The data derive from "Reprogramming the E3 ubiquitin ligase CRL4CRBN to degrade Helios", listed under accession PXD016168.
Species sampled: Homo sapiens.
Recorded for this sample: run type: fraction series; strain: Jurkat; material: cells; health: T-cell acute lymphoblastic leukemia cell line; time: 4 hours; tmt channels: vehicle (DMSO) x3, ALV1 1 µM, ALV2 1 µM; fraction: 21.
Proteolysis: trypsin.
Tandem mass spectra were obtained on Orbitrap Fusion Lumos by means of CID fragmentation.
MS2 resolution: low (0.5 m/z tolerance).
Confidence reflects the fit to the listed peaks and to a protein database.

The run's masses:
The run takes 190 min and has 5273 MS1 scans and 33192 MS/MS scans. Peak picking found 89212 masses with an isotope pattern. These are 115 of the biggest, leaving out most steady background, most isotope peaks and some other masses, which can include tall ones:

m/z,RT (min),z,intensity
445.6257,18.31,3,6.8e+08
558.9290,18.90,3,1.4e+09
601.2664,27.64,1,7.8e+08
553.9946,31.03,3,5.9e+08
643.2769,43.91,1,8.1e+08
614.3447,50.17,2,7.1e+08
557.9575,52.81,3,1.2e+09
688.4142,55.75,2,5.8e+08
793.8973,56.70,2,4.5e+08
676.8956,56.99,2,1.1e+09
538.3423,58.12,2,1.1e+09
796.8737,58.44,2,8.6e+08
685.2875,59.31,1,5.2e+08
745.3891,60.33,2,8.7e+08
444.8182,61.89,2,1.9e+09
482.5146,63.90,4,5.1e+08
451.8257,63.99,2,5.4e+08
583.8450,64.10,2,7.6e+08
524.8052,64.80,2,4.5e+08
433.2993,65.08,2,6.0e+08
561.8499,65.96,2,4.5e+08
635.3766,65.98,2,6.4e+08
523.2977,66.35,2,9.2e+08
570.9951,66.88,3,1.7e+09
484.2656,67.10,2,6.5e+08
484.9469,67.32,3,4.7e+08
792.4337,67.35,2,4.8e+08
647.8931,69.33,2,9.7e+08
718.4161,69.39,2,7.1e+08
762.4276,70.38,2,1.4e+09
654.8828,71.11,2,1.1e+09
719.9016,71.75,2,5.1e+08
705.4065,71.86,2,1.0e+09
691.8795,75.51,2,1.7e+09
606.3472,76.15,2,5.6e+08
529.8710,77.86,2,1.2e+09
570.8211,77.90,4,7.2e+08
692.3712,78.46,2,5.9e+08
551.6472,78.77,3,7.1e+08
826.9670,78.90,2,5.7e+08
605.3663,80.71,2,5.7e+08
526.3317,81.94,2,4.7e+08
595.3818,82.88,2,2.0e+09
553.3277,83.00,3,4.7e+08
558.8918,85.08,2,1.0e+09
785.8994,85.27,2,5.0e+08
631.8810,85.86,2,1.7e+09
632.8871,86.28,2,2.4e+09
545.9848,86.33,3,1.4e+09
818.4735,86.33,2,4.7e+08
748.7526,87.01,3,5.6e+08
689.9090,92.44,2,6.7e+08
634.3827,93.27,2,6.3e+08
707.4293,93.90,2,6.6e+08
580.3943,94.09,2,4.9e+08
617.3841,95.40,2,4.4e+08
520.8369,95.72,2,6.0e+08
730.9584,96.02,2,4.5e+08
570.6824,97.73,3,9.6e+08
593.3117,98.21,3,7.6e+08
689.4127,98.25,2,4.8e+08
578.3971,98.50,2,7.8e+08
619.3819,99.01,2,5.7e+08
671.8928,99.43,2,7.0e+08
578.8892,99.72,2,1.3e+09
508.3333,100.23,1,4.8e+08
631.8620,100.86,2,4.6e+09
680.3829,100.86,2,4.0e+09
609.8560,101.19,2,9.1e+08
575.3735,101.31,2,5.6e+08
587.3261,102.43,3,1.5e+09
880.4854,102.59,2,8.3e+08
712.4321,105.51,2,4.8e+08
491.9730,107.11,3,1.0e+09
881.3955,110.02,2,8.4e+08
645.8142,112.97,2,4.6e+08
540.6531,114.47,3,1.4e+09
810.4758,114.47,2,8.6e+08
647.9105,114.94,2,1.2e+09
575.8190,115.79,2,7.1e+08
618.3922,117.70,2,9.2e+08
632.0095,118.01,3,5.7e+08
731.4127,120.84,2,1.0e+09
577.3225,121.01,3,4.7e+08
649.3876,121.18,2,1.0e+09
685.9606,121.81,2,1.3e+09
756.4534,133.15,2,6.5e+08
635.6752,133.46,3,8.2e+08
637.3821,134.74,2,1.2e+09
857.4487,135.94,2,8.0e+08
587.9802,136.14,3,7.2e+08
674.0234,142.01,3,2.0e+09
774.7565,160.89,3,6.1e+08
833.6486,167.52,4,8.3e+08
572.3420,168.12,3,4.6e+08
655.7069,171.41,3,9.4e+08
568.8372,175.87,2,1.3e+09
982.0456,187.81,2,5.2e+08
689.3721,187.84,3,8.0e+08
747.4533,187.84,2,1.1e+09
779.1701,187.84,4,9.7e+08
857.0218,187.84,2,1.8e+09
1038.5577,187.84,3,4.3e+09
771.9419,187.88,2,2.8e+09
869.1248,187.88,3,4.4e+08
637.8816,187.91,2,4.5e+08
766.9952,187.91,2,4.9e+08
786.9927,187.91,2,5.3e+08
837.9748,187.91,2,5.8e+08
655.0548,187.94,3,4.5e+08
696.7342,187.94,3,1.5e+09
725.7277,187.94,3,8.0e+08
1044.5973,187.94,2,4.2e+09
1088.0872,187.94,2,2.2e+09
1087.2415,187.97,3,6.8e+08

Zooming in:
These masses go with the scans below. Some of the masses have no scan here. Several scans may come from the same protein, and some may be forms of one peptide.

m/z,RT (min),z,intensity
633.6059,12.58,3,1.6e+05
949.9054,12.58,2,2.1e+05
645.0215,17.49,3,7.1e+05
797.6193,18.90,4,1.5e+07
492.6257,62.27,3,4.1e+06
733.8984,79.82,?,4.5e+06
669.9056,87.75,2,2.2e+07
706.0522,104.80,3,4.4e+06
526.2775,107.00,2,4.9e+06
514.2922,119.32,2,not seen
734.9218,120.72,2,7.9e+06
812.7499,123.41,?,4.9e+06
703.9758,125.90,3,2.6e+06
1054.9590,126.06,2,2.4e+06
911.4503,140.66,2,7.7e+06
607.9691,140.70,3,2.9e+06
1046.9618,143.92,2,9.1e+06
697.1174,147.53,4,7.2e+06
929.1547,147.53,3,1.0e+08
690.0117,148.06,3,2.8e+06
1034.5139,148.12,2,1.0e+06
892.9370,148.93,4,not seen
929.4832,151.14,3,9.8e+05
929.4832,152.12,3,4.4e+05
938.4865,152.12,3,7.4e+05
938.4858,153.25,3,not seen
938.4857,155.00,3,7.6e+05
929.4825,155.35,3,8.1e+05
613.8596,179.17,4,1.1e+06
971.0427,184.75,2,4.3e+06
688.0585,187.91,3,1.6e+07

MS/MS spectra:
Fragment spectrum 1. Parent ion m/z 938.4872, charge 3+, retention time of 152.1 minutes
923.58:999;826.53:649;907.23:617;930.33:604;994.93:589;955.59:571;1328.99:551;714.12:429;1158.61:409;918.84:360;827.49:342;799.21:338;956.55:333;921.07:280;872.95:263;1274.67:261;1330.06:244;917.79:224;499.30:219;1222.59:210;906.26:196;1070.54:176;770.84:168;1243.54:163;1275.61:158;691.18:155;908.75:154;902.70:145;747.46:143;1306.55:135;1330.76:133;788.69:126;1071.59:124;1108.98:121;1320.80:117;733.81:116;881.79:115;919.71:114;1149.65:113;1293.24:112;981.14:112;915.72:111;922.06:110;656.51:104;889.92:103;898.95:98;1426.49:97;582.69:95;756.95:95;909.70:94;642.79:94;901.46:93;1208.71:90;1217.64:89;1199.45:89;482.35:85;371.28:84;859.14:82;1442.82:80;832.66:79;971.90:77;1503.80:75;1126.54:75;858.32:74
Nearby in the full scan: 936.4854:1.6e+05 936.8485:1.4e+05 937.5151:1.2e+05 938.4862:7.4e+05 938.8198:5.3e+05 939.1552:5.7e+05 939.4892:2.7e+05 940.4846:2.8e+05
First choice: [TMT6plex]-VLRPPGGGSNFS[Formyl]LGFDEPTEQPVR, 0.85; alternatively [TMT6plex]-VLRPPGGGS[Formyl]NFSLGFDEPTEQPVR, 0.05
Same sequence; the site is what is uncertain.
Protein: Jupiter microtubule associated homolog 1 (JPT1, Q9UK76)
Peaks accounted for (top candidate):
y3	371.28
y4-NH3 or b8^2	482.35
y4	499.30
b11^2	656.51
b12^2	714.12
b13^2	770.84
b14^2	799.21
y7	826.53
y7 isotope	827.49
b6-NH3	832.66
b16-H2O^2	921.07
b16^2	930.33
y8	955.59
y8 isotope	956.55
b17^2	994.93
y9	1070.54
y9 isotope	1071.59
y21^2	1108.98
y10	1217.64
b21^2	1222.59
y23^2	1243.54
y11	1274.67
y11 isotope	1275.61

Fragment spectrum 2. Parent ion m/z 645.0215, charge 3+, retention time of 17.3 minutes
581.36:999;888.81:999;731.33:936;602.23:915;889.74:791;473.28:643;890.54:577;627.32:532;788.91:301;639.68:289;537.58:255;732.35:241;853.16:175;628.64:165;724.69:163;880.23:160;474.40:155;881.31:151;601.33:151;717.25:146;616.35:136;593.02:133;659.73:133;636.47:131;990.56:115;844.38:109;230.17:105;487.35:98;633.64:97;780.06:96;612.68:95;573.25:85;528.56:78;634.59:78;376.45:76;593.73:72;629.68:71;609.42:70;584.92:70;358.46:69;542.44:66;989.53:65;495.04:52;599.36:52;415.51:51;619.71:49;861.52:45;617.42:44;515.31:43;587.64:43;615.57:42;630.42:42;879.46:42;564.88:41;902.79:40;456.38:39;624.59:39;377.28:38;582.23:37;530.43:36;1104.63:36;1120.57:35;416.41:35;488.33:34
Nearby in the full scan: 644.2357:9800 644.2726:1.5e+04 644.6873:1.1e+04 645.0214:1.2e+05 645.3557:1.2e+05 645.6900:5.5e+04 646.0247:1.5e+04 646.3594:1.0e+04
First choice: [TMT6plex]-QEEDEENK[TMT6plex]PK[TMT6plex], 0.99
Protein: Ankyrin repeat and KH domain-containing protein 1 (ANKHD1, Q8IWZ3)
Peaks accounted for:
y1	376.45
y2-NH3	456.38
y2	473.28
y2 isotope	474.40
b2	487.35
b2 isotope	488.33
y5^2	537.58
y6-H2O^2	593.02
b3-NH3	599.36
y6^2	602.23
b3	616.35
b3 isotope	617.42
y7^2	659.73
b4	731.33
b4 isotope	732.35
y9^2	788.91
b6	989.53

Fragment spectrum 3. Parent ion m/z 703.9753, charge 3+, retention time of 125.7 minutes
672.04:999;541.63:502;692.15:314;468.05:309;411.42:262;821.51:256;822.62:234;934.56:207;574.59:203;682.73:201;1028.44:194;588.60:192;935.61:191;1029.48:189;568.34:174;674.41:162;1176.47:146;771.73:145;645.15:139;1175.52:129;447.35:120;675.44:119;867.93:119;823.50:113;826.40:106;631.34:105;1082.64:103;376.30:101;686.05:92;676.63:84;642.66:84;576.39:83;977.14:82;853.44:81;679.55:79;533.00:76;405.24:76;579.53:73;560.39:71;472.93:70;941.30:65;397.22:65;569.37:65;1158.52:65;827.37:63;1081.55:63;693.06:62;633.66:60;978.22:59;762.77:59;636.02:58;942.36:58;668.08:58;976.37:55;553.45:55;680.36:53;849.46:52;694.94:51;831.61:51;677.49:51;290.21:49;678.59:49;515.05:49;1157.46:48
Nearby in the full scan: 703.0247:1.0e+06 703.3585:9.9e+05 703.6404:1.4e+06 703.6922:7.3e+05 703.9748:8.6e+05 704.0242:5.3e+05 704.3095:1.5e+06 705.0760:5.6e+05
First choice: [TMT6plex]-GLC[Carbamidomethyl]NFLM[Oxidation]SDEEYDDR via the M+1 peak, 0.98
Protein: General transcription factor 3C polypeptide 4 (GTF3C4, Q9UKN8)
Peaks accounted for:
y2	290.21
y3	405.24
b5^2	411.42
b6^2	468.05
b7^2	541.63
b3	560.39
y4	568.34
y4 isotope	569.37
y9^2	588.60
b9^2	642.66
y10^2	645.15
b4	674.41
b11^2	771.73
b5	821.51
y6	826.40
y6 isotope	827.37
b6	934.56
y7	941.30
y8	1028.44
b7	1081.55
y9-H2O	1157.46
y9	1175.52

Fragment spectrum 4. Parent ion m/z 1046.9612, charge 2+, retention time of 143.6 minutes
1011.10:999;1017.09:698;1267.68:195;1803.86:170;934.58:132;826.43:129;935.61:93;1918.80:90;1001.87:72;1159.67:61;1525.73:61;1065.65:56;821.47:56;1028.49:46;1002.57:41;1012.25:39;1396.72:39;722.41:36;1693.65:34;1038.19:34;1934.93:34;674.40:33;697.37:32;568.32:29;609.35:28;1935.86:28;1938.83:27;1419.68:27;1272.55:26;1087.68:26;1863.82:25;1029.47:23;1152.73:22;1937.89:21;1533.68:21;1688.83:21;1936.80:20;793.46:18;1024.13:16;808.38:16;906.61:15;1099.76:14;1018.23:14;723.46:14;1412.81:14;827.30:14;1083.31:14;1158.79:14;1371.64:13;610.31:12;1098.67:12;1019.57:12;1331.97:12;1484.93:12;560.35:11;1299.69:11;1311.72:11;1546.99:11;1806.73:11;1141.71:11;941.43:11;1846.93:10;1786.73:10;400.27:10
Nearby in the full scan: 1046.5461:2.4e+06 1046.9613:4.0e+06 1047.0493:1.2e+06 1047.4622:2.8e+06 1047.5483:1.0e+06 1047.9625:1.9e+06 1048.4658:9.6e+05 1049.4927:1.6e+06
First choice: [TMT6plex]-GLC[Carbamidomethyl]NFLMSDEEYDDR, 0.99
Protein: General transcription factor 3C polypeptide 4 (GTF3C4, Q9UKN8)
Peaks accounted for:
b3	560.35
y4	568.32
b4	674.40
y5	697.37
b5	821.47
y6	826.43
y6 isotope	827.30
b6	934.58
b6 isotope	935.61
y8	1028.49
y8 isotope	1029.47
prec-H2O^2	1038.19
b7	1065.65
b8	1152.73
b9	1267.68
y10	1272.55
b10	1396.72
y11	1419.68
b11	1525.73
y12	1533.68
b12	1688.83
y13	1693.65
b13	1803.86
b14	1918.80

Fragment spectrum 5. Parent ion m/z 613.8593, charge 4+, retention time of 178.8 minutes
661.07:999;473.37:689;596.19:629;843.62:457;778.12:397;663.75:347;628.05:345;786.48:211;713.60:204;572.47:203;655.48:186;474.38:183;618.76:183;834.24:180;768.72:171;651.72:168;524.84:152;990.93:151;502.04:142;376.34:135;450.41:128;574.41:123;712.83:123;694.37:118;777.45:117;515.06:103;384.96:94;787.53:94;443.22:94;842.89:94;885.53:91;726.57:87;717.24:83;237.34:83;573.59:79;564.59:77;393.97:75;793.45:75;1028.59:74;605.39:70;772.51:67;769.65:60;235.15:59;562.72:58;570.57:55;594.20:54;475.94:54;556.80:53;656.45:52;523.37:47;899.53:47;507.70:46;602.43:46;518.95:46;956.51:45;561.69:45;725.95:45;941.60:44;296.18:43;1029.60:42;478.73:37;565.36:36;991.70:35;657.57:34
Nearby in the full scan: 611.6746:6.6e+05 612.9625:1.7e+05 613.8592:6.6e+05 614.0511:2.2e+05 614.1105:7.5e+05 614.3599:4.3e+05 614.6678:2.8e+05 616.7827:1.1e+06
First choice: [TMT6plex]-PLTNMLEVVSHPHPVVPK[TMT6plex], 0.99
Protein: A-kinase anchor protein 13 (AKAP13, Q12802)
Peaks accounted for:
y2^2	237.34
y1	376.34
y5^2	384.96
b6^2	450.41
y2	473.37
y2 isotope	474.38
y7^2	502.04
b7^2	515.06
b3-H2O	523.37
y8^2	570.57
y3	572.47
y3 isotope	573.59
b15^3	628.05
b4	655.48
b4 isotope	656.45
b16^3	661.07
y10^2	663.75
y11^2	712.83
b11^2	725.95
y5 or y12-H2O^2	768.72
y12^2	777.45
b5	786.48
b5 isotope	787.53
y13^2 or b13-H2O^2	834.24
b13^2	842.89
y15^2	956.51
b16^2	990.93
b7	1028.59
b7 isotope	1029.60

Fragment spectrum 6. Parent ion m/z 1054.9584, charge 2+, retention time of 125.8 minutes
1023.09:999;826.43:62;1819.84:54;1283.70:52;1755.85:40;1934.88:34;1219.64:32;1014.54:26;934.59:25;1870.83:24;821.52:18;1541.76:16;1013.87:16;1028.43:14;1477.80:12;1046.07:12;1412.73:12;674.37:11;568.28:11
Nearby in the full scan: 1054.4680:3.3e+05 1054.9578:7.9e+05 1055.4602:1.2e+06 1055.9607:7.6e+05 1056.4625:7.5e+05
Against scan 4, this peptide measures about 15.99 Da heavier. The peaks in common include scan 4's b4, b5, b6, y4, y6 and y8. Shifted by that mass: scan 4's b9 to 1283.70, b10 to 1412.73, b11 to 1541.76, b13 to 1819.84, b14 to 1934.88.
First choice: [TMT6plex]-GLC[Carbamidomethyl]NFLM[Oxidation]SDEEYDDR, 0.99
Protein: General transcription factor 3C polypeptide 4 (GTF3C4, Q9UKN8)
Peaks accounted for:
y4	568.28
b4	674.37
b5	821.52
y6	826.43
b6	934.59
y8	1028.43
b9	1283.70
b10	1412.73
b11	1541.76
b13	1819.84
b14	1934.88

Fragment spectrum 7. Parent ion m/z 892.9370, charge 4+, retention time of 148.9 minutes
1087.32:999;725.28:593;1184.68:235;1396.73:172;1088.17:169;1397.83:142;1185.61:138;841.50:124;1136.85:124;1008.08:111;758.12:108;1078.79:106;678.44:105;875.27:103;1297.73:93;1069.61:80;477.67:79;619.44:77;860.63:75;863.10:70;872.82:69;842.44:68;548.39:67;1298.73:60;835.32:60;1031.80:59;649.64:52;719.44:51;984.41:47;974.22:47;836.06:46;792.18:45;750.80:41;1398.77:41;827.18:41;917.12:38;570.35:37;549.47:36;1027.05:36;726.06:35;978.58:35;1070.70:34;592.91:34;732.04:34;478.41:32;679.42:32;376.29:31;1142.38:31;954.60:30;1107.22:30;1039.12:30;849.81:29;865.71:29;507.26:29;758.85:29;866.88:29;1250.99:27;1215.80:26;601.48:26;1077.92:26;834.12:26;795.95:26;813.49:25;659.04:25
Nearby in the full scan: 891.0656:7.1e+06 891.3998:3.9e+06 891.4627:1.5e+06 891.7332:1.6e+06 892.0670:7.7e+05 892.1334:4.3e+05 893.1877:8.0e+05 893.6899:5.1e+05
First choice: [TMT6plex]-TAFEYLDDIVPENYSHENSQGSSHAATK[TMT6plex], 0.99
Protein: DNA-binding protein SMUBP-2 (IGHMBP2, P38935)
Peaks accounted for:
y1	376.29
y3	548.39
y4-H2O	601.48
y4	619.44
b4	678.44
b4 isotope	679.42
y18^3	725.28
y19^3	758.12
a5	813.49
b5	841.50
b5 isotope	842.44
y15^2	917.12
b6	954.60
y16^2	974.22
b25^3	1008.08
b7	1069.61
b7 isotope	1070.70
y18-NH3^2	1078.79
y18^2	1087.32
y19^2	1136.85
b9	1297.73
b10	1396.73
b10 isotope	1397.83

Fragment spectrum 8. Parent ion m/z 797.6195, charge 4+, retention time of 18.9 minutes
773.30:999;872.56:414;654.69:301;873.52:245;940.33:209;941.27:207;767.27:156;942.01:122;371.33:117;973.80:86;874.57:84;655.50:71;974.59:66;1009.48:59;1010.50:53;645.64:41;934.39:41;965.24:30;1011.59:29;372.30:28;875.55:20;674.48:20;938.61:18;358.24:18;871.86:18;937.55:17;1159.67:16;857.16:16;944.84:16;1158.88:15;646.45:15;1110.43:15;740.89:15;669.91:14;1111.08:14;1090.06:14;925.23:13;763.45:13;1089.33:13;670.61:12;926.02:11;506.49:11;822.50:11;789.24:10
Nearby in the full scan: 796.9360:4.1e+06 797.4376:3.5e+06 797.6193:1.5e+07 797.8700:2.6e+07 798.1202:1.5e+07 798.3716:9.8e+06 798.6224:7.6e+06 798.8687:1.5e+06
First choice: [TMT6plex]-QPSSQDPPDASHC[Carbamidomethyl]EDPQAHTVTSDPVR, 0.90
Protein: A-kinase anchor protein 13 (AKAP13, Q12802)
Peaks accounted for:
y3	371.33
y3 isotope	372.30
y12^2	654.69
y6	674.48
b6	872.56
b6 isotope	873.52
y8	874.57
y8 isotope	875.55

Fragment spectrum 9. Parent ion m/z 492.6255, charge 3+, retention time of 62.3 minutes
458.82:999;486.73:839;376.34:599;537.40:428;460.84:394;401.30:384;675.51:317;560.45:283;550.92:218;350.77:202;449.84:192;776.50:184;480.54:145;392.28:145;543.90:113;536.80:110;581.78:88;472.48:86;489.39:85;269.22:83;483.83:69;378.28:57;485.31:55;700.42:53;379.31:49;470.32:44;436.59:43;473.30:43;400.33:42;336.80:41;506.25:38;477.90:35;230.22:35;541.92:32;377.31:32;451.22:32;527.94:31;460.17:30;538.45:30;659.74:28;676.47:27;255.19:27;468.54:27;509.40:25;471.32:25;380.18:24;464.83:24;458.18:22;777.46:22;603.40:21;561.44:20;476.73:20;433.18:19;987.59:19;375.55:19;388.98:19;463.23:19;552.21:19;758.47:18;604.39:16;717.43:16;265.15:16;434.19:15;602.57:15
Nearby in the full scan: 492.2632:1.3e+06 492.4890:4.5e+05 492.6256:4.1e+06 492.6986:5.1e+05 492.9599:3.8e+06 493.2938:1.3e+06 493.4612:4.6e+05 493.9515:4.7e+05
First choice: [TMT6plex]-LGHYTDAIK[TMT6plex], 0.99
Protein: Small glutamine-rich tetratricopeptide repeat-containing protein beta (SGTB, Q96EQ0)
Peaks accounted for:
b3^2	269.22
b4^2	350.77
y1	376.34
y1 isotope	377.31
b5-H2O^2	392.28
b2	400.33
b5^2	401.30
b6-H2O^2	449.84
b6^2	458.82
y6^2	470.32
y2-NH3	472.48
b7-H2O^2	485.31
prec-H2O^3	486.73
y2	489.39
a3	509.40
b3	537.40
b3 isotope	538.45
b8^2	550.92
y3	560.45
y3 isotope	561.44
y4	675.51
y4 isotope	676.47
b4	700.42
y5	776.50
y5 isotope	777.46
b7	987.59

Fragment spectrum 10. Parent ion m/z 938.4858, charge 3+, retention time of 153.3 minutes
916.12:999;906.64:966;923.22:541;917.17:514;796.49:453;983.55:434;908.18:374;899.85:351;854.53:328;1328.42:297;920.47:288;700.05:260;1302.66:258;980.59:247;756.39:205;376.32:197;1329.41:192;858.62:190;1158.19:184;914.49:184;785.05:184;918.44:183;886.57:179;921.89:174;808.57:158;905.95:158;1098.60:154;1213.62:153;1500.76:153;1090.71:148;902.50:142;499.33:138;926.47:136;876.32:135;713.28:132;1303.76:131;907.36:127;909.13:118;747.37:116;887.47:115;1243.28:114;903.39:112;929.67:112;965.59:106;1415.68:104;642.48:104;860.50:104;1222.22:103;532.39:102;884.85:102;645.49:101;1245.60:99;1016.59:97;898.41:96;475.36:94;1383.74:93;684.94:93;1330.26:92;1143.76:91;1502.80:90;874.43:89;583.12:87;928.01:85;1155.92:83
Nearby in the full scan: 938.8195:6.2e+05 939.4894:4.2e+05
Same precursor as scan 1. A modification may sit on another residue here, which would move the fragments between the two sites. Recurring here: that scan's b21^2, y4 and y23^2.
First choice: [TMT6plex]-VLRPPGGGSNFSLGFDEPT[Formyl]EQPVR, 0.85
Protein: Jupiter microtubule associated homolog 1 (JPT1, Q9UK76)
Peaks accounted for:
y4	499.33
b10^2	583.12
b13^2	756.39
b14^2	785.05
y7	854.53
b15^2	858.62
b7	906.64
b16^2	916.12
y8-H2O	965.59
b17^2	980.59
y8	983.55
y9	1098.60
b20^2	1158.19
b21^2	1222.22
y23^2	1243.28
y10	1245.60
y11	1302.66
y11 isotope	1303.76
y12	1415.68
y13	1502.80

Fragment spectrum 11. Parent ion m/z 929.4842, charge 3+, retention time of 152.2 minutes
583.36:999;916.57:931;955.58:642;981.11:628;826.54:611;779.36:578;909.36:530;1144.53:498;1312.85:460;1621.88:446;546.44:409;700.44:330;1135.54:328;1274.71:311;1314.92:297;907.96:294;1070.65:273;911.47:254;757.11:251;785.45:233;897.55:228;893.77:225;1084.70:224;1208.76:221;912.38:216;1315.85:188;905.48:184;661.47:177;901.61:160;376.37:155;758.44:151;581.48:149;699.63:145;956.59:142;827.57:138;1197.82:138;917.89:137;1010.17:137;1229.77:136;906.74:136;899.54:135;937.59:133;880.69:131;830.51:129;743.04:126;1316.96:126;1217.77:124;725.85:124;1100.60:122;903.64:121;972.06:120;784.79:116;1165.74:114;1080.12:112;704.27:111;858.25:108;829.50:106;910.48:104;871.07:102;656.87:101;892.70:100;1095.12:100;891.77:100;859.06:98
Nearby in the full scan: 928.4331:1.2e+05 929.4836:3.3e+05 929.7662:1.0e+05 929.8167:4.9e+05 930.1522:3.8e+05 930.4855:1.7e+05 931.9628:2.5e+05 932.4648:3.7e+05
Against scan 10, the neutral mass is about 27.00 Da lighter. The peaks in common include that scan's b7, b10^2, b14^2 and b16^2. Shifted by that mass, divided by the ion's charge: that scan's b20^2 to 1144.53, b21^2 to 1208.76, y23^2 to 1229.77.
First choice: [TMT6plex]-VLRPPGGGSN[Deamidated]FSLGFDEPTEQPVR, 0.98
Protein: Jupiter microtubule associated homolog 1 (JPT1, Q9UK76)
Peaks accounted for:
b3-NH3	581.48
b10^2	583.36
b11^2	656.87
b12^2	700.44
b13^2	757.11
b14^2	785.45
y7	826.54
y7 isotope	827.57
y16-H2O^2	903.64
b7	906.74
b16^2	916.57
y8-H2O	937.59
y8	955.58
y8 isotope	956.59
b17-H2O^2	972.06
b17^2	981.11
y9	1070.65
b19^2	1080.12
y21^2	1095.12
b20^2	1144.53
b10	1165.74
b21^2	1208.76
y10	1217.77
y23^2	1229.77
y11	1274.71
b11	1312.85
y14	1621.88

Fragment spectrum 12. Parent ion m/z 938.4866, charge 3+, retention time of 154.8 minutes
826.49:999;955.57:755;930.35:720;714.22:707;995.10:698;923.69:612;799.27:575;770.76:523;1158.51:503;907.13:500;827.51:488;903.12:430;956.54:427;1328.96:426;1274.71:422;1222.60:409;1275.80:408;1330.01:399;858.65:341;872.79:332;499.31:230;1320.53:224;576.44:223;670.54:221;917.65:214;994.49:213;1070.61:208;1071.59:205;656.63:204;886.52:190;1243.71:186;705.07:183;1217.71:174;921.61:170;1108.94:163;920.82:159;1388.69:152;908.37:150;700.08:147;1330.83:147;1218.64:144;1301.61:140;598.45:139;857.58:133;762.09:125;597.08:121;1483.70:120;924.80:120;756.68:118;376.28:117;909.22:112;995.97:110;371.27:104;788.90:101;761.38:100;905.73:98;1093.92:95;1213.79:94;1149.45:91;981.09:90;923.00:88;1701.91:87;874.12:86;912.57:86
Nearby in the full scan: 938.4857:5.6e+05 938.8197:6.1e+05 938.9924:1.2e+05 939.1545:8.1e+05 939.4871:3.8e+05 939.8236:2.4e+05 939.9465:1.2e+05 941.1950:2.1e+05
The same precursor as scan 1, but 3 min later. A modification may sit on another residue here, which would move the fragments between the two sites. Recurring here: that scan's y3, y4, y7, y8, y9, y10, y11 and y21^2.
First choice: [TMT6plex]-VLRPPGGGS[Formyl]NFSLGFDEPTEQPVR, 0.65; alternatively [TMT6plex]-VLRPPGGGSNFS[Formyl]LGFDEPTEQPVR, 0.10
Same sequence; the site is what is uncertain.
Protein: Jupiter microtubule associated homolog 1 (JPT1, Q9UK76), if the peptide is right
Peaks accounted for (top candidate):
y3	371.27
y4	499.31
b10^2	597.08
b3	598.45
b11^2	670.54
b12-H2O^2	705.07
b12^2	714.22
b13^2	770.76
b14^2	799.27
y7	826.49
y7 isotope	827.51
b15^2	872.79
b16^2	930.35
y8	955.57
y8 isotope	956.54
b17^2	994.49
y9	1070.61
b19^2	1093.92
y21^2	1108.94
b20^2	1158.51
y10	1217.71
y10 isotope	1218.64
b21^2	1222.60
y11	1274.71
y11 isotope	1275.80
b23^2	1320.53

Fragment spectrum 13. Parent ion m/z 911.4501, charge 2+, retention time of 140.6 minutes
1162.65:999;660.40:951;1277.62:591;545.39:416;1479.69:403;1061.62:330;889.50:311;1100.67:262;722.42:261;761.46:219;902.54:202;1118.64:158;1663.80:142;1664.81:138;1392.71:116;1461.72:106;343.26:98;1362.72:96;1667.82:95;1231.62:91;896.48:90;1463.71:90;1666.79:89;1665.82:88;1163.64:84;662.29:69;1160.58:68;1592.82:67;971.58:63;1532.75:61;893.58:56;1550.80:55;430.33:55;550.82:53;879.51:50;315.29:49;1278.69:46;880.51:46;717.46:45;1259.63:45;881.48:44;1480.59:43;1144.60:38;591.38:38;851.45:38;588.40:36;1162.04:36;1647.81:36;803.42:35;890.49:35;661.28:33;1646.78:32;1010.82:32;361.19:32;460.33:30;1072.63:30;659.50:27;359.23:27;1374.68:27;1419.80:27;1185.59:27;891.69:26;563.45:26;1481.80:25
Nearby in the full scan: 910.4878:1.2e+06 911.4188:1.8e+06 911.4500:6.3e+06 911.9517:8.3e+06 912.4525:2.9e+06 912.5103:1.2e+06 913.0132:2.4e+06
First choice: [TMT6plex]-ISDDTPLEMMTSPR, 0.99
Protein: BCAS3 microtubule associated cell migration factor (BCAS3, Q9H6U6)
Peaks accounted for:
a1	315.29
b1	343.26
y3	359.23
b2	430.33
y4	460.33
b3	545.39
y5	591.38
b4	660.40
b4 isotope	661.28
y6	722.42
b5	761.46
y7	851.45
prec-H2O^2	902.54
b7	971.58
y9	1061.62
a8	1072.63
b8	1100.67
y10-H2O	1144.60
y10	1162.65
y10 isotope	1163.64
b9	1231.62
y11-H2O	1259.63
y11	1277.62
y11 isotope	1278.69
b10	1362.72
y12-H2O	1374.68
y12	1392.71
y13-H2O	1461.72
b11	1463.71
y13	1479.69
y13 isotope	1480.59
b12-H2O	1532.75
b12	1550.80
b13	1647.81

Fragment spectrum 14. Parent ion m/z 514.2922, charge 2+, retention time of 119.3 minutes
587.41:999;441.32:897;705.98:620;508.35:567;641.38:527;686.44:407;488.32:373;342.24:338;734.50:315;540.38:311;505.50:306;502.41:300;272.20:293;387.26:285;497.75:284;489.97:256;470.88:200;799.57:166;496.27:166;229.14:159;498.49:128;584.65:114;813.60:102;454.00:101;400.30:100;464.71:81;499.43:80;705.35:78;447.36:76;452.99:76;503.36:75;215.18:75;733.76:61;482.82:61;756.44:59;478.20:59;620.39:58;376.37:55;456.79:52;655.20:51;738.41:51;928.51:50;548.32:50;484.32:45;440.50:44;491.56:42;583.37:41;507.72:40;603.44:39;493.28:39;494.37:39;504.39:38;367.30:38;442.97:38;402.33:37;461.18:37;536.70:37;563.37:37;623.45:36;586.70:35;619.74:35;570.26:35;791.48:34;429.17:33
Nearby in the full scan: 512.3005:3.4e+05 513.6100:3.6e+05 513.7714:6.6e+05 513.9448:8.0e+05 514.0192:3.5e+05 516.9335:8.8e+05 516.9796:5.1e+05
First choice: none found

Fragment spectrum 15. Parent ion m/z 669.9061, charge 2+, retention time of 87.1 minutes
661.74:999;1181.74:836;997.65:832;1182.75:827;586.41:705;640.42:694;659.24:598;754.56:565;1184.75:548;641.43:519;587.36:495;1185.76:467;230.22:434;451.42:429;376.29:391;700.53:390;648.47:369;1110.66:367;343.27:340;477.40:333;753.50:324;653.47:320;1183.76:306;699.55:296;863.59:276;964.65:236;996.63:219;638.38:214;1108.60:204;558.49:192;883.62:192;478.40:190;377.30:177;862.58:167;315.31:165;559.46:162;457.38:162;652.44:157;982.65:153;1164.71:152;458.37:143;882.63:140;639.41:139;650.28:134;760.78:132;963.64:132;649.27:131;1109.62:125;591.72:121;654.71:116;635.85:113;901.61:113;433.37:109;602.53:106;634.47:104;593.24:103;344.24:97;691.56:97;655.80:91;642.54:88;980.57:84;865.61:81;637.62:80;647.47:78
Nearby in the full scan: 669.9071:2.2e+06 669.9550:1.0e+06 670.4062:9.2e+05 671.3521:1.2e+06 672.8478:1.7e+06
First choice: [TMT6plex]-LNEIYTK[TMT6plex], 0.99
Protein: A-kinase anchor protein 13 (AKAP13, Q12802)
Peaks accounted for:
a1	315.31
b1	343.27
y1	376.29
b2	457.38
y2	477.40
a3	558.49
b3	586.41
y3	640.42
b4	699.55
y4	753.50
b5	862.58
y5	882.63
b6	963.64
y6	996.63

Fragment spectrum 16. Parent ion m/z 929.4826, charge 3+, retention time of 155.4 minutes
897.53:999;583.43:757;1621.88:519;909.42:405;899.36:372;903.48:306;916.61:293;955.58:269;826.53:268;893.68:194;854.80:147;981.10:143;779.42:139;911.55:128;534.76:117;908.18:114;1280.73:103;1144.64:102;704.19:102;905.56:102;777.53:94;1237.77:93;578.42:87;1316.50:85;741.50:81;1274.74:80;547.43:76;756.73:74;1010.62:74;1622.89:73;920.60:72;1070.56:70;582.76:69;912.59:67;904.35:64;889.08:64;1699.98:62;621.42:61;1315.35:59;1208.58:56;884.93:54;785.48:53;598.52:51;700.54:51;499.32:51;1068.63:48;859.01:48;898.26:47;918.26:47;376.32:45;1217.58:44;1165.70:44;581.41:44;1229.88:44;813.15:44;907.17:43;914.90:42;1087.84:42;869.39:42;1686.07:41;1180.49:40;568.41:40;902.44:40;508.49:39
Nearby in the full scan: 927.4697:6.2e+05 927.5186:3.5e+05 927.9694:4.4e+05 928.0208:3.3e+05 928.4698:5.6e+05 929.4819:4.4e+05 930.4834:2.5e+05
Same precursor as scan 11, but 3 min later. Recurring here: that scan's b21^2, y7, y8, y9, y10, y11, y14 and y23^2.
First choice: [TMT6plex]-VLRPPGGGSN[Deamidated]FSLGFDEPTEQPVR, 0.98
Protein: Jupiter microtubule associated homolog 1 (JPT1, Q9UK76)
Peaks accounted for:
y4	499.32
b3-NH3	581.41
b10^2	583.43
b3	598.52
b12^2	700.54
b14^2	785.48
y7	826.53
b15^2	859.01
y16-H2O^2	903.48
b16^2	916.61
y8	955.58
b17^2	981.10
y9	1070.56
b20^2	1144.64
b10	1165.70
b21^2	1208.58
y10	1217.58
y23^2	1229.88
y11	1274.74
y14	1621.88
y14 isotope	1622.89
b15-NH3	1699.98

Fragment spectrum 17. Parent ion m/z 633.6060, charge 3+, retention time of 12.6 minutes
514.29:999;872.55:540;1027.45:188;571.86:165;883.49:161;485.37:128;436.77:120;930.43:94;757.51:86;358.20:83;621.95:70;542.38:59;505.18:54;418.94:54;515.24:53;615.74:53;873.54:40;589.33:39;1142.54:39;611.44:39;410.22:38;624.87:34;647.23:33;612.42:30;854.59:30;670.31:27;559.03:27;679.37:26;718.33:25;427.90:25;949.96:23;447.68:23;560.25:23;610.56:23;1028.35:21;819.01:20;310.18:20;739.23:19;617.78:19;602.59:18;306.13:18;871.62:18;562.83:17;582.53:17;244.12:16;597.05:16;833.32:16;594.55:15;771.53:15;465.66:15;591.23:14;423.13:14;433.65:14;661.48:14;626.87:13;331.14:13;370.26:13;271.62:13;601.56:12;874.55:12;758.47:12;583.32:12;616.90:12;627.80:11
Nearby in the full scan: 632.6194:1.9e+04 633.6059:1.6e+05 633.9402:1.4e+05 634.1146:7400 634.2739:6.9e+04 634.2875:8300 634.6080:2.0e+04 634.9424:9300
First choice: [TMT6plex]-QPSSQDPPDASHC[Carbamidomethyl]ED, 0.99
Protein: A-kinase anchor protein 13 (AKAP13, Q12802)
Peaks accounted for:
b1	358.20
b6^2	436.77
b7^2	485.37
y9^2	514.29
b3	542.38
y10^2	571.86
b4-H2O	611.44
y5	647.23
y12^2	679.37
y6	718.33
b5	757.51
b5 isotope	758.47
b13^2	819.01
y7	833.32
b6-H2O	854.59
b6	872.55
b6 isotope	873.54
b14^2	883.49
y8	930.43
y9	1027.45
y9 isotope	1028.35
y10	1142.54

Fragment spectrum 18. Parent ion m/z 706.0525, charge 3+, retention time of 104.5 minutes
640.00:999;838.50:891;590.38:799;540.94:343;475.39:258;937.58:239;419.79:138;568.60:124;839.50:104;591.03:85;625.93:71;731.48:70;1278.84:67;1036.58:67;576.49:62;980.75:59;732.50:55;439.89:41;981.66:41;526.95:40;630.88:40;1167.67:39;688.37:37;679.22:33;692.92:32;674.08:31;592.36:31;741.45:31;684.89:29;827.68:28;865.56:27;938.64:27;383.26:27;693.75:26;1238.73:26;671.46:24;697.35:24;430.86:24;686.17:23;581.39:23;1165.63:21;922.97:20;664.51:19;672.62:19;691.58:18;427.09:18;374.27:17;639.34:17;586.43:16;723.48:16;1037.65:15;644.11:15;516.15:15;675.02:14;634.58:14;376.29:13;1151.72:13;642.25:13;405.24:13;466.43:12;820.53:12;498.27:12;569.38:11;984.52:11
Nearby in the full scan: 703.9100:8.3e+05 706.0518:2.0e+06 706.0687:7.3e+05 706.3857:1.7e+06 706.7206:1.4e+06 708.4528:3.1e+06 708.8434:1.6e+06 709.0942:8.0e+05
First choice: [TMT6plex]-VPTHTLAMVVPPQEPDR, 0.99
Protein: Ankyrin repeat and KH domain-containing protein 1 (ANKHD1, Q8IWZ3)
Peaks accounted for:
b5^2	383.26
y7^2	419.79
b6^2	439.89
b7^2	475.39
b8^2	540.94
b9-H2O^2	581.39
b9^2	590.38
b10^2	640.00
y6	741.45
y7	838.50
y7 isotope	839.50
b14^2	865.56
y8	937.58
y8 isotope	938.64
y9	1036.58
y9 isotope	1037.65
y10	1167.67
y11	1238.73
b10	1278.84

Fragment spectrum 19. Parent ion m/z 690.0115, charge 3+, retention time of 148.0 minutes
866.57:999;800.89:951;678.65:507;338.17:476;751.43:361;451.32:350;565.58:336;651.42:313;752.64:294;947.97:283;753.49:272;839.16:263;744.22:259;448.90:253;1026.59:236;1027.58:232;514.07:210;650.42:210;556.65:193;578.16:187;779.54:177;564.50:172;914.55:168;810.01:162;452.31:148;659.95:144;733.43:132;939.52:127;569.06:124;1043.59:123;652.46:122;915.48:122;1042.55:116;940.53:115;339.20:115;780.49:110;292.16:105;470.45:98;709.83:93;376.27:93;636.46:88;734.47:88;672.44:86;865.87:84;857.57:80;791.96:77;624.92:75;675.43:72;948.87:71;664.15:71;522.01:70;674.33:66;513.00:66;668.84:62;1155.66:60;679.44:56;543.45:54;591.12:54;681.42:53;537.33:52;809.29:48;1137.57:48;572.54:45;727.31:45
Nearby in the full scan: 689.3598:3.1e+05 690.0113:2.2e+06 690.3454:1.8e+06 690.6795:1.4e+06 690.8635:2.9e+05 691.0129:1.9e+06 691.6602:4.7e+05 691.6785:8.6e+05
First choice: [TMT6plex]-C[Carbamidomethyl]FLTYQSC[Carbamidomethyl]QSLIYR, 0.99
Protein: General transcription factor 3C polypeptide 4 (GTF3C4, Q9UKN8)
Peaks accounted for:
y2	338.17
y3	451.32
y7^2	470.45
y8^2	514.07
b2	537.33
y4	564.50
b7^2	565.58
y9^2	578.16
b8-H2O^2	636.46
b3	650.42
y5	651.42
y5 isotope	652.46
b4-H2O	733.43
b4	751.43
y6	779.54
y6 isotope	780.49
b12^2	865.87
b5	914.55
b5 isotope	915.48
y7	939.52
y8	1026.59
b6	1042.55
y9-NH3	1137.57

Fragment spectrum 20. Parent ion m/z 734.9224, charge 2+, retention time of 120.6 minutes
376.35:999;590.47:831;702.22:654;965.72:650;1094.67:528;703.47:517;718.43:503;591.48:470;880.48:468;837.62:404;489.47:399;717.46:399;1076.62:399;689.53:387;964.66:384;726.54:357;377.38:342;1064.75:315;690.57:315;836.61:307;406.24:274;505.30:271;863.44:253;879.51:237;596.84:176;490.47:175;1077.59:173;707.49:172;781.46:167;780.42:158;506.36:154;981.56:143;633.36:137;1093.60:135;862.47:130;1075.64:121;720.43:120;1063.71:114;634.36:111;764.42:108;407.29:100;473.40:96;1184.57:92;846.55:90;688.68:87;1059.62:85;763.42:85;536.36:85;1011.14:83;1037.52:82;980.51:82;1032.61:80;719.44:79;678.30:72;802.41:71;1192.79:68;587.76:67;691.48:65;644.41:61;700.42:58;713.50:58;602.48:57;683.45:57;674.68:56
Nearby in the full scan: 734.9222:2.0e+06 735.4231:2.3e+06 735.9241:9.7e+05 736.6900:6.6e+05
First choice: NYQVQFVTLK[TMT6plex], 0.99
Protein: General transcription factor 3C polypeptide 4 (GTF3C4, Q9UKN8)
Peaks accounted for:
y1	376.35
y1 isotope	377.38
b3	406.24
b3 isotope	407.29
y2	489.47
y2 isotope	490.47
b4	505.30
y3	590.47
b5	633.36
y4	689.53
b6-NH3	763.42
b6	780.42
y5	836.61
b7-NH3	862.47
b7	879.51
y6	964.66
b8	980.51
y7	1063.71
b9-H2O	1075.64
b9-NH3	1076.62
b9-NH3 isotope	1077.59
b9	1093.60

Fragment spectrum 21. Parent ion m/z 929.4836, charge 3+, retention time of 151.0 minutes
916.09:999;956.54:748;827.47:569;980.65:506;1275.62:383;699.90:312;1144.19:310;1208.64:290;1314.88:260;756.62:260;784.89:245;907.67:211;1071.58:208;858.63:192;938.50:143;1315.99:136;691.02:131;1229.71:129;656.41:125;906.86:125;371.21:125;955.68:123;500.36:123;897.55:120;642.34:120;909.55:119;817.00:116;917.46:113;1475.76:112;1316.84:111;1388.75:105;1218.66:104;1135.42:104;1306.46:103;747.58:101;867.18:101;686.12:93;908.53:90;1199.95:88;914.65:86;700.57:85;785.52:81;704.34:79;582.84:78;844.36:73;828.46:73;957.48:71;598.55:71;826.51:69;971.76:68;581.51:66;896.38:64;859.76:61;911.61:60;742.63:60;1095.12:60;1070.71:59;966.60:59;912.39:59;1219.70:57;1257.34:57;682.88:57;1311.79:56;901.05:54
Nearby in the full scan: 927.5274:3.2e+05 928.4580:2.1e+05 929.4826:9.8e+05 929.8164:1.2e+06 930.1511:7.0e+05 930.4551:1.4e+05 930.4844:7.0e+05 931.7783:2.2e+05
Same precursor as scan 11. A modification may sit on another residue here, which would move the fragments between the two sites. Recurring here: scan 11's b11^2, b13^2, b16^2, b17^2, b20^2, b21^2, y21^2 and y23^2.
First choice: [TMT6plex]-VLRPPGGGSNFSLGFDEPTEQ[Deamidated]PVR, 0.99
Protein: Jupiter microtubule associated homolog 1 (JPT1, Q9UK76)
Peaks accounted for:
y3	371.21
y4	500.36
b3-NH3	581.51
b10^2	582.84
b3	598.55
b11^2	656.41
y12-H2O^2	686.12
b12-H2O^2	691.02
b12^2	699.90
b13-H2O^2	747.58
b13^2	756.62
b14^2	784.89
y7	827.47
y7 isotope	828.46
b15^2	858.63
b16^2	916.09
y8-H2O	938.50
y8	956.54
y8 isotope	957.48
b17-H2O^2	971.76
b17^2	980.65
b19-H2O^2	1070.71
y9	1071.58
y21^2	1095.12
b20^2	1144.19
b21^2	1208.64
y10	1218.66
y10 isotope	1219.70
y23^2	1229.71
b22^2	1257.34
y11	1275.62
b11	1311.79
y12	1388.75
y13	1475.76

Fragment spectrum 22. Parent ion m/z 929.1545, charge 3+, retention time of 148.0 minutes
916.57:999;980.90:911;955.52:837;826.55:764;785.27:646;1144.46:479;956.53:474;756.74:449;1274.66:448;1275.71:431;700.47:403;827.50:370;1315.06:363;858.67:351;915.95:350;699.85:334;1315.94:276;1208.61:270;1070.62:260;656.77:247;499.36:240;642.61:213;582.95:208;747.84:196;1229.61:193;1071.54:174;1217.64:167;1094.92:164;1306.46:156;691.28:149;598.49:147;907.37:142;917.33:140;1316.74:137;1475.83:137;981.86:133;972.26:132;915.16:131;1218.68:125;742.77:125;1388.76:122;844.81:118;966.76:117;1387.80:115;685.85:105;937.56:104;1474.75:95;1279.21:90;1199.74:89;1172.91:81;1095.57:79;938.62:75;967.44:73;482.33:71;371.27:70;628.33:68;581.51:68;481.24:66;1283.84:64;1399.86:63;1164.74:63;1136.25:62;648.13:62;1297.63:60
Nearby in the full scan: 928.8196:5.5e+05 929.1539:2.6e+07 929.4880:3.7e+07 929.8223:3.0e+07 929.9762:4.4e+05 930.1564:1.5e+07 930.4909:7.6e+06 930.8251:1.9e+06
Compared with scan 16, this peptide measures about 0.98 Da lighter. Recurring here: that scan's b20^2, y4, y7, y8, y9, y10, y11 and y23^2.
First choice: [TMT6plex]-VLRPPGGGSNFSLGFDEPTEQPVR, 0.99
Protein: Jupiter microtubule associated homolog 1 (JPT1, Q9UK76)
Peaks accounted for:
y3	371.27
y4-H2O	481.24
y4	499.36
b3-NH3	581.51
b10^2	582.95
b3	598.49
y5	628.33
b12^2	699.85
b13^2	756.74
b14^2	785.27
y7	826.55
y7 isotope	827.50
b15^2	858.67
b16^2	915.95
y8-H2O	937.56
y8-H2O isotope	938.62
y8	955.52
y8 isotope	956.53
b17^2	980.90
y9	1070.62
y9 isotope	1071.54
y21^2	1094.92
b20^2	1144.46
b10	1164.74
y22^2	1172.91
y10	1217.64
y10 isotope	1218.68
y23^2	1229.61
y11	1274.66
y11 isotope	1275.71
a11	1283.84
b23^2	1306.46
y12	1387.80
y12 isotope	1388.76
y13	1474.75

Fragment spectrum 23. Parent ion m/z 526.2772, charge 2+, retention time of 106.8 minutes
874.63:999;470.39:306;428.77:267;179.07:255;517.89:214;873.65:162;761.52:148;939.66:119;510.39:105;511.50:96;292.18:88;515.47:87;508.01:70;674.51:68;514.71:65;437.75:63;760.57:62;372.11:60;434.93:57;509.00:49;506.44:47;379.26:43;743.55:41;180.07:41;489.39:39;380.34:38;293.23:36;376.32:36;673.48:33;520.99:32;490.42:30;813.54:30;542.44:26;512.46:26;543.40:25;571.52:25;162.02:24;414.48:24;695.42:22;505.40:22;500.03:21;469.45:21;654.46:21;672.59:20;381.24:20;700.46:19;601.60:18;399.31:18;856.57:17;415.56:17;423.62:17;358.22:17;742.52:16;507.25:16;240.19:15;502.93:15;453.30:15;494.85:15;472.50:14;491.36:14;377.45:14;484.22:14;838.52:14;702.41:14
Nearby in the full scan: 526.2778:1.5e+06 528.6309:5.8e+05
First choice: [TMT6plex]-LAQMSIC[Carbamidomethyl], 0.98
Protein: 3'(2'),5'-bisphosphate nucleotidase 1 (BPNT1, O95861)
Peaks accounted for:
y1	179.07
y2	292.18
y3	379.26
b2	414.48
y4	510.39
b3	542.44
b4	673.48
b5-NH3	743.55
b5	760.57
b6	873.65

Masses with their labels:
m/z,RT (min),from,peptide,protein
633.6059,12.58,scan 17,[TMT6plex]-QPSSQDPPDASHC[Carbamidomethyl]ED,AKAP13
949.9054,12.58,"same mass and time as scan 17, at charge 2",[TMT6plex]-QPSSQDPPDASHC[Carbamidomethyl]ED,AKAP13
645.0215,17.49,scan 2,[TMT6plex]-QEEDEENK[TMT6plex]PK[TMT6plex],ANKHD1
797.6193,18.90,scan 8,[TMT6plex]-QPSSQDPPDASHC[Carbamidomethyl]EDPQAHTVTSDPVR,AKAP13
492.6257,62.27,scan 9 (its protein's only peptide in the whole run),[TMT6plex]-LGHYTDAIK[TMT6plex],SGTB (rests on one peptide)
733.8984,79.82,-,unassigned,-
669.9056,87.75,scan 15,[TMT6plex]-LNEIYTK[TMT6plex],AKAP13
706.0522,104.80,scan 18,[TMT6plex]-VPTHTLAMVVPPQEPDR,ANKHD1
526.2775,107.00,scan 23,[TMT6plex]-LAQMSIC[Carbamidomethyl],BPNT1
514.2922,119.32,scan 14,unassigned,-
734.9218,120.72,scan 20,NYQVQFVTLK[TMT6plex],GTF3C4
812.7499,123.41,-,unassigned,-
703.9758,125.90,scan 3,[TMT6plex]-GLC[Carbamidomethyl]NFLM[Oxidation]SDEEYDDR via the M+1 peak,GTF3C4
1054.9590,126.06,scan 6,[TMT6plex]-GLC[Carbamidomethyl]NFLM[Oxidation]SDEEYDDR,GTF3C4
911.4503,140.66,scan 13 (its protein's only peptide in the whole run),[TMT6plex]-ISDDTPLEMMTSPR,BCAS3 (rests on one peptide)
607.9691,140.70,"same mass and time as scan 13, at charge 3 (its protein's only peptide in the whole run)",[TMT6plex]-ISDDTPLEMMTSPR,BCAS3 (rests on one peptide)
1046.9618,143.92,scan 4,[TMT6plex]-GLC[Carbamidomethyl]NFLMSDEEYDDR,GTF3C4
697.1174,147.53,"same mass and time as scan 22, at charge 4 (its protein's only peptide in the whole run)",[TMT6plex]-VLRPPGGGSNFSLGFDEPTEQPVR,JPT1 (rests on one peptide)
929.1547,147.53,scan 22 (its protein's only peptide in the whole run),[TMT6plex]-VLRPPGGGSNFSLGFDEPTEQPVR,JPT1 (rests on one peptide)
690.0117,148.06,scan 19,[TMT6plex]-C[Carbamidomethyl]FLTYQSC[Carbamidomethyl]QSLIYR,GTF3C4
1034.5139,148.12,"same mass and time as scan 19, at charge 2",[TMT6plex]-C[Carbamidomethyl]FLTYQSC[Carbamidomethyl]QSLIYR,GTF3C4
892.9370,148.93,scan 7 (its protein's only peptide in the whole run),[TMT6plex]-TAFEYLDDIVPENYSHENSQGSSHAATK[TMT6plex],IGHMBP2 (rests on one peptide)
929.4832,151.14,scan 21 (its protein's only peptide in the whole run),[TMT6plex]-VLRPPGGGSNFSLGFDEPTEQ[Deamidated]PVR,JPT1 (rests on one peptide)
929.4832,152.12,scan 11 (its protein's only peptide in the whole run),[TMT6plex]-VLRPPGGGSN[Deamidated]FSLGFDEPTEQPVR,JPT1 (rests on one peptide)
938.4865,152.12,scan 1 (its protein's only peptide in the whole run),[TMT6plex]-VLRPPGGGSNFS[Formyl]LGFDEPTEQPVR (site uncertain),JPT1 (rests on one peptide)
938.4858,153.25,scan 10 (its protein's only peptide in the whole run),[TMT6plex]-VLRPPGGGSNFSLGFDEPT[Formyl]EQPVR,JPT1 (rests on one peptide)
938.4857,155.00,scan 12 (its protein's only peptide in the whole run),[TMT6plex]-VLRPPGGGS[Formyl]NFSLGFDEPTEQPVR (uncertain),"JPT1, if the peptide is right (rests on one peptide)"
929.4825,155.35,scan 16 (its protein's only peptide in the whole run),[TMT6plex]-VLRPPGGGSN[Deamidated]FSLGFDEPTEQPVR,JPT1 (rests on one peptide)
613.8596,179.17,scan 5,[TMT6plex]-PLTNMLEVVSHPHPVVPK[TMT6plex],AKAP13
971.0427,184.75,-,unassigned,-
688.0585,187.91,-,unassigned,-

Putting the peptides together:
- Scans 2 and 18: 2 peptides of Ankyrin repeat and KH domain-containing protein 1 (ANKHD1, Q8IWZ3). These scans cover residues 718-734 and 1471-1480 of its 2542 residues.
- Scans 3, 4, 6, 19 and 20: 3 peptides of General transcription factor 3C polypeptide 4 (GTF3C4, Q9UKN8). These scans cover residues 507-516, 711-725 and 773-786 of its 822 residues.
- Scans 5, 8, 15 and 17: 4 peptides of A-kinase anchor protein 13 (AKAP13, Q12802). These scans cover residues 697-723, 751-768 and 2201-2207 of its 2813 residues.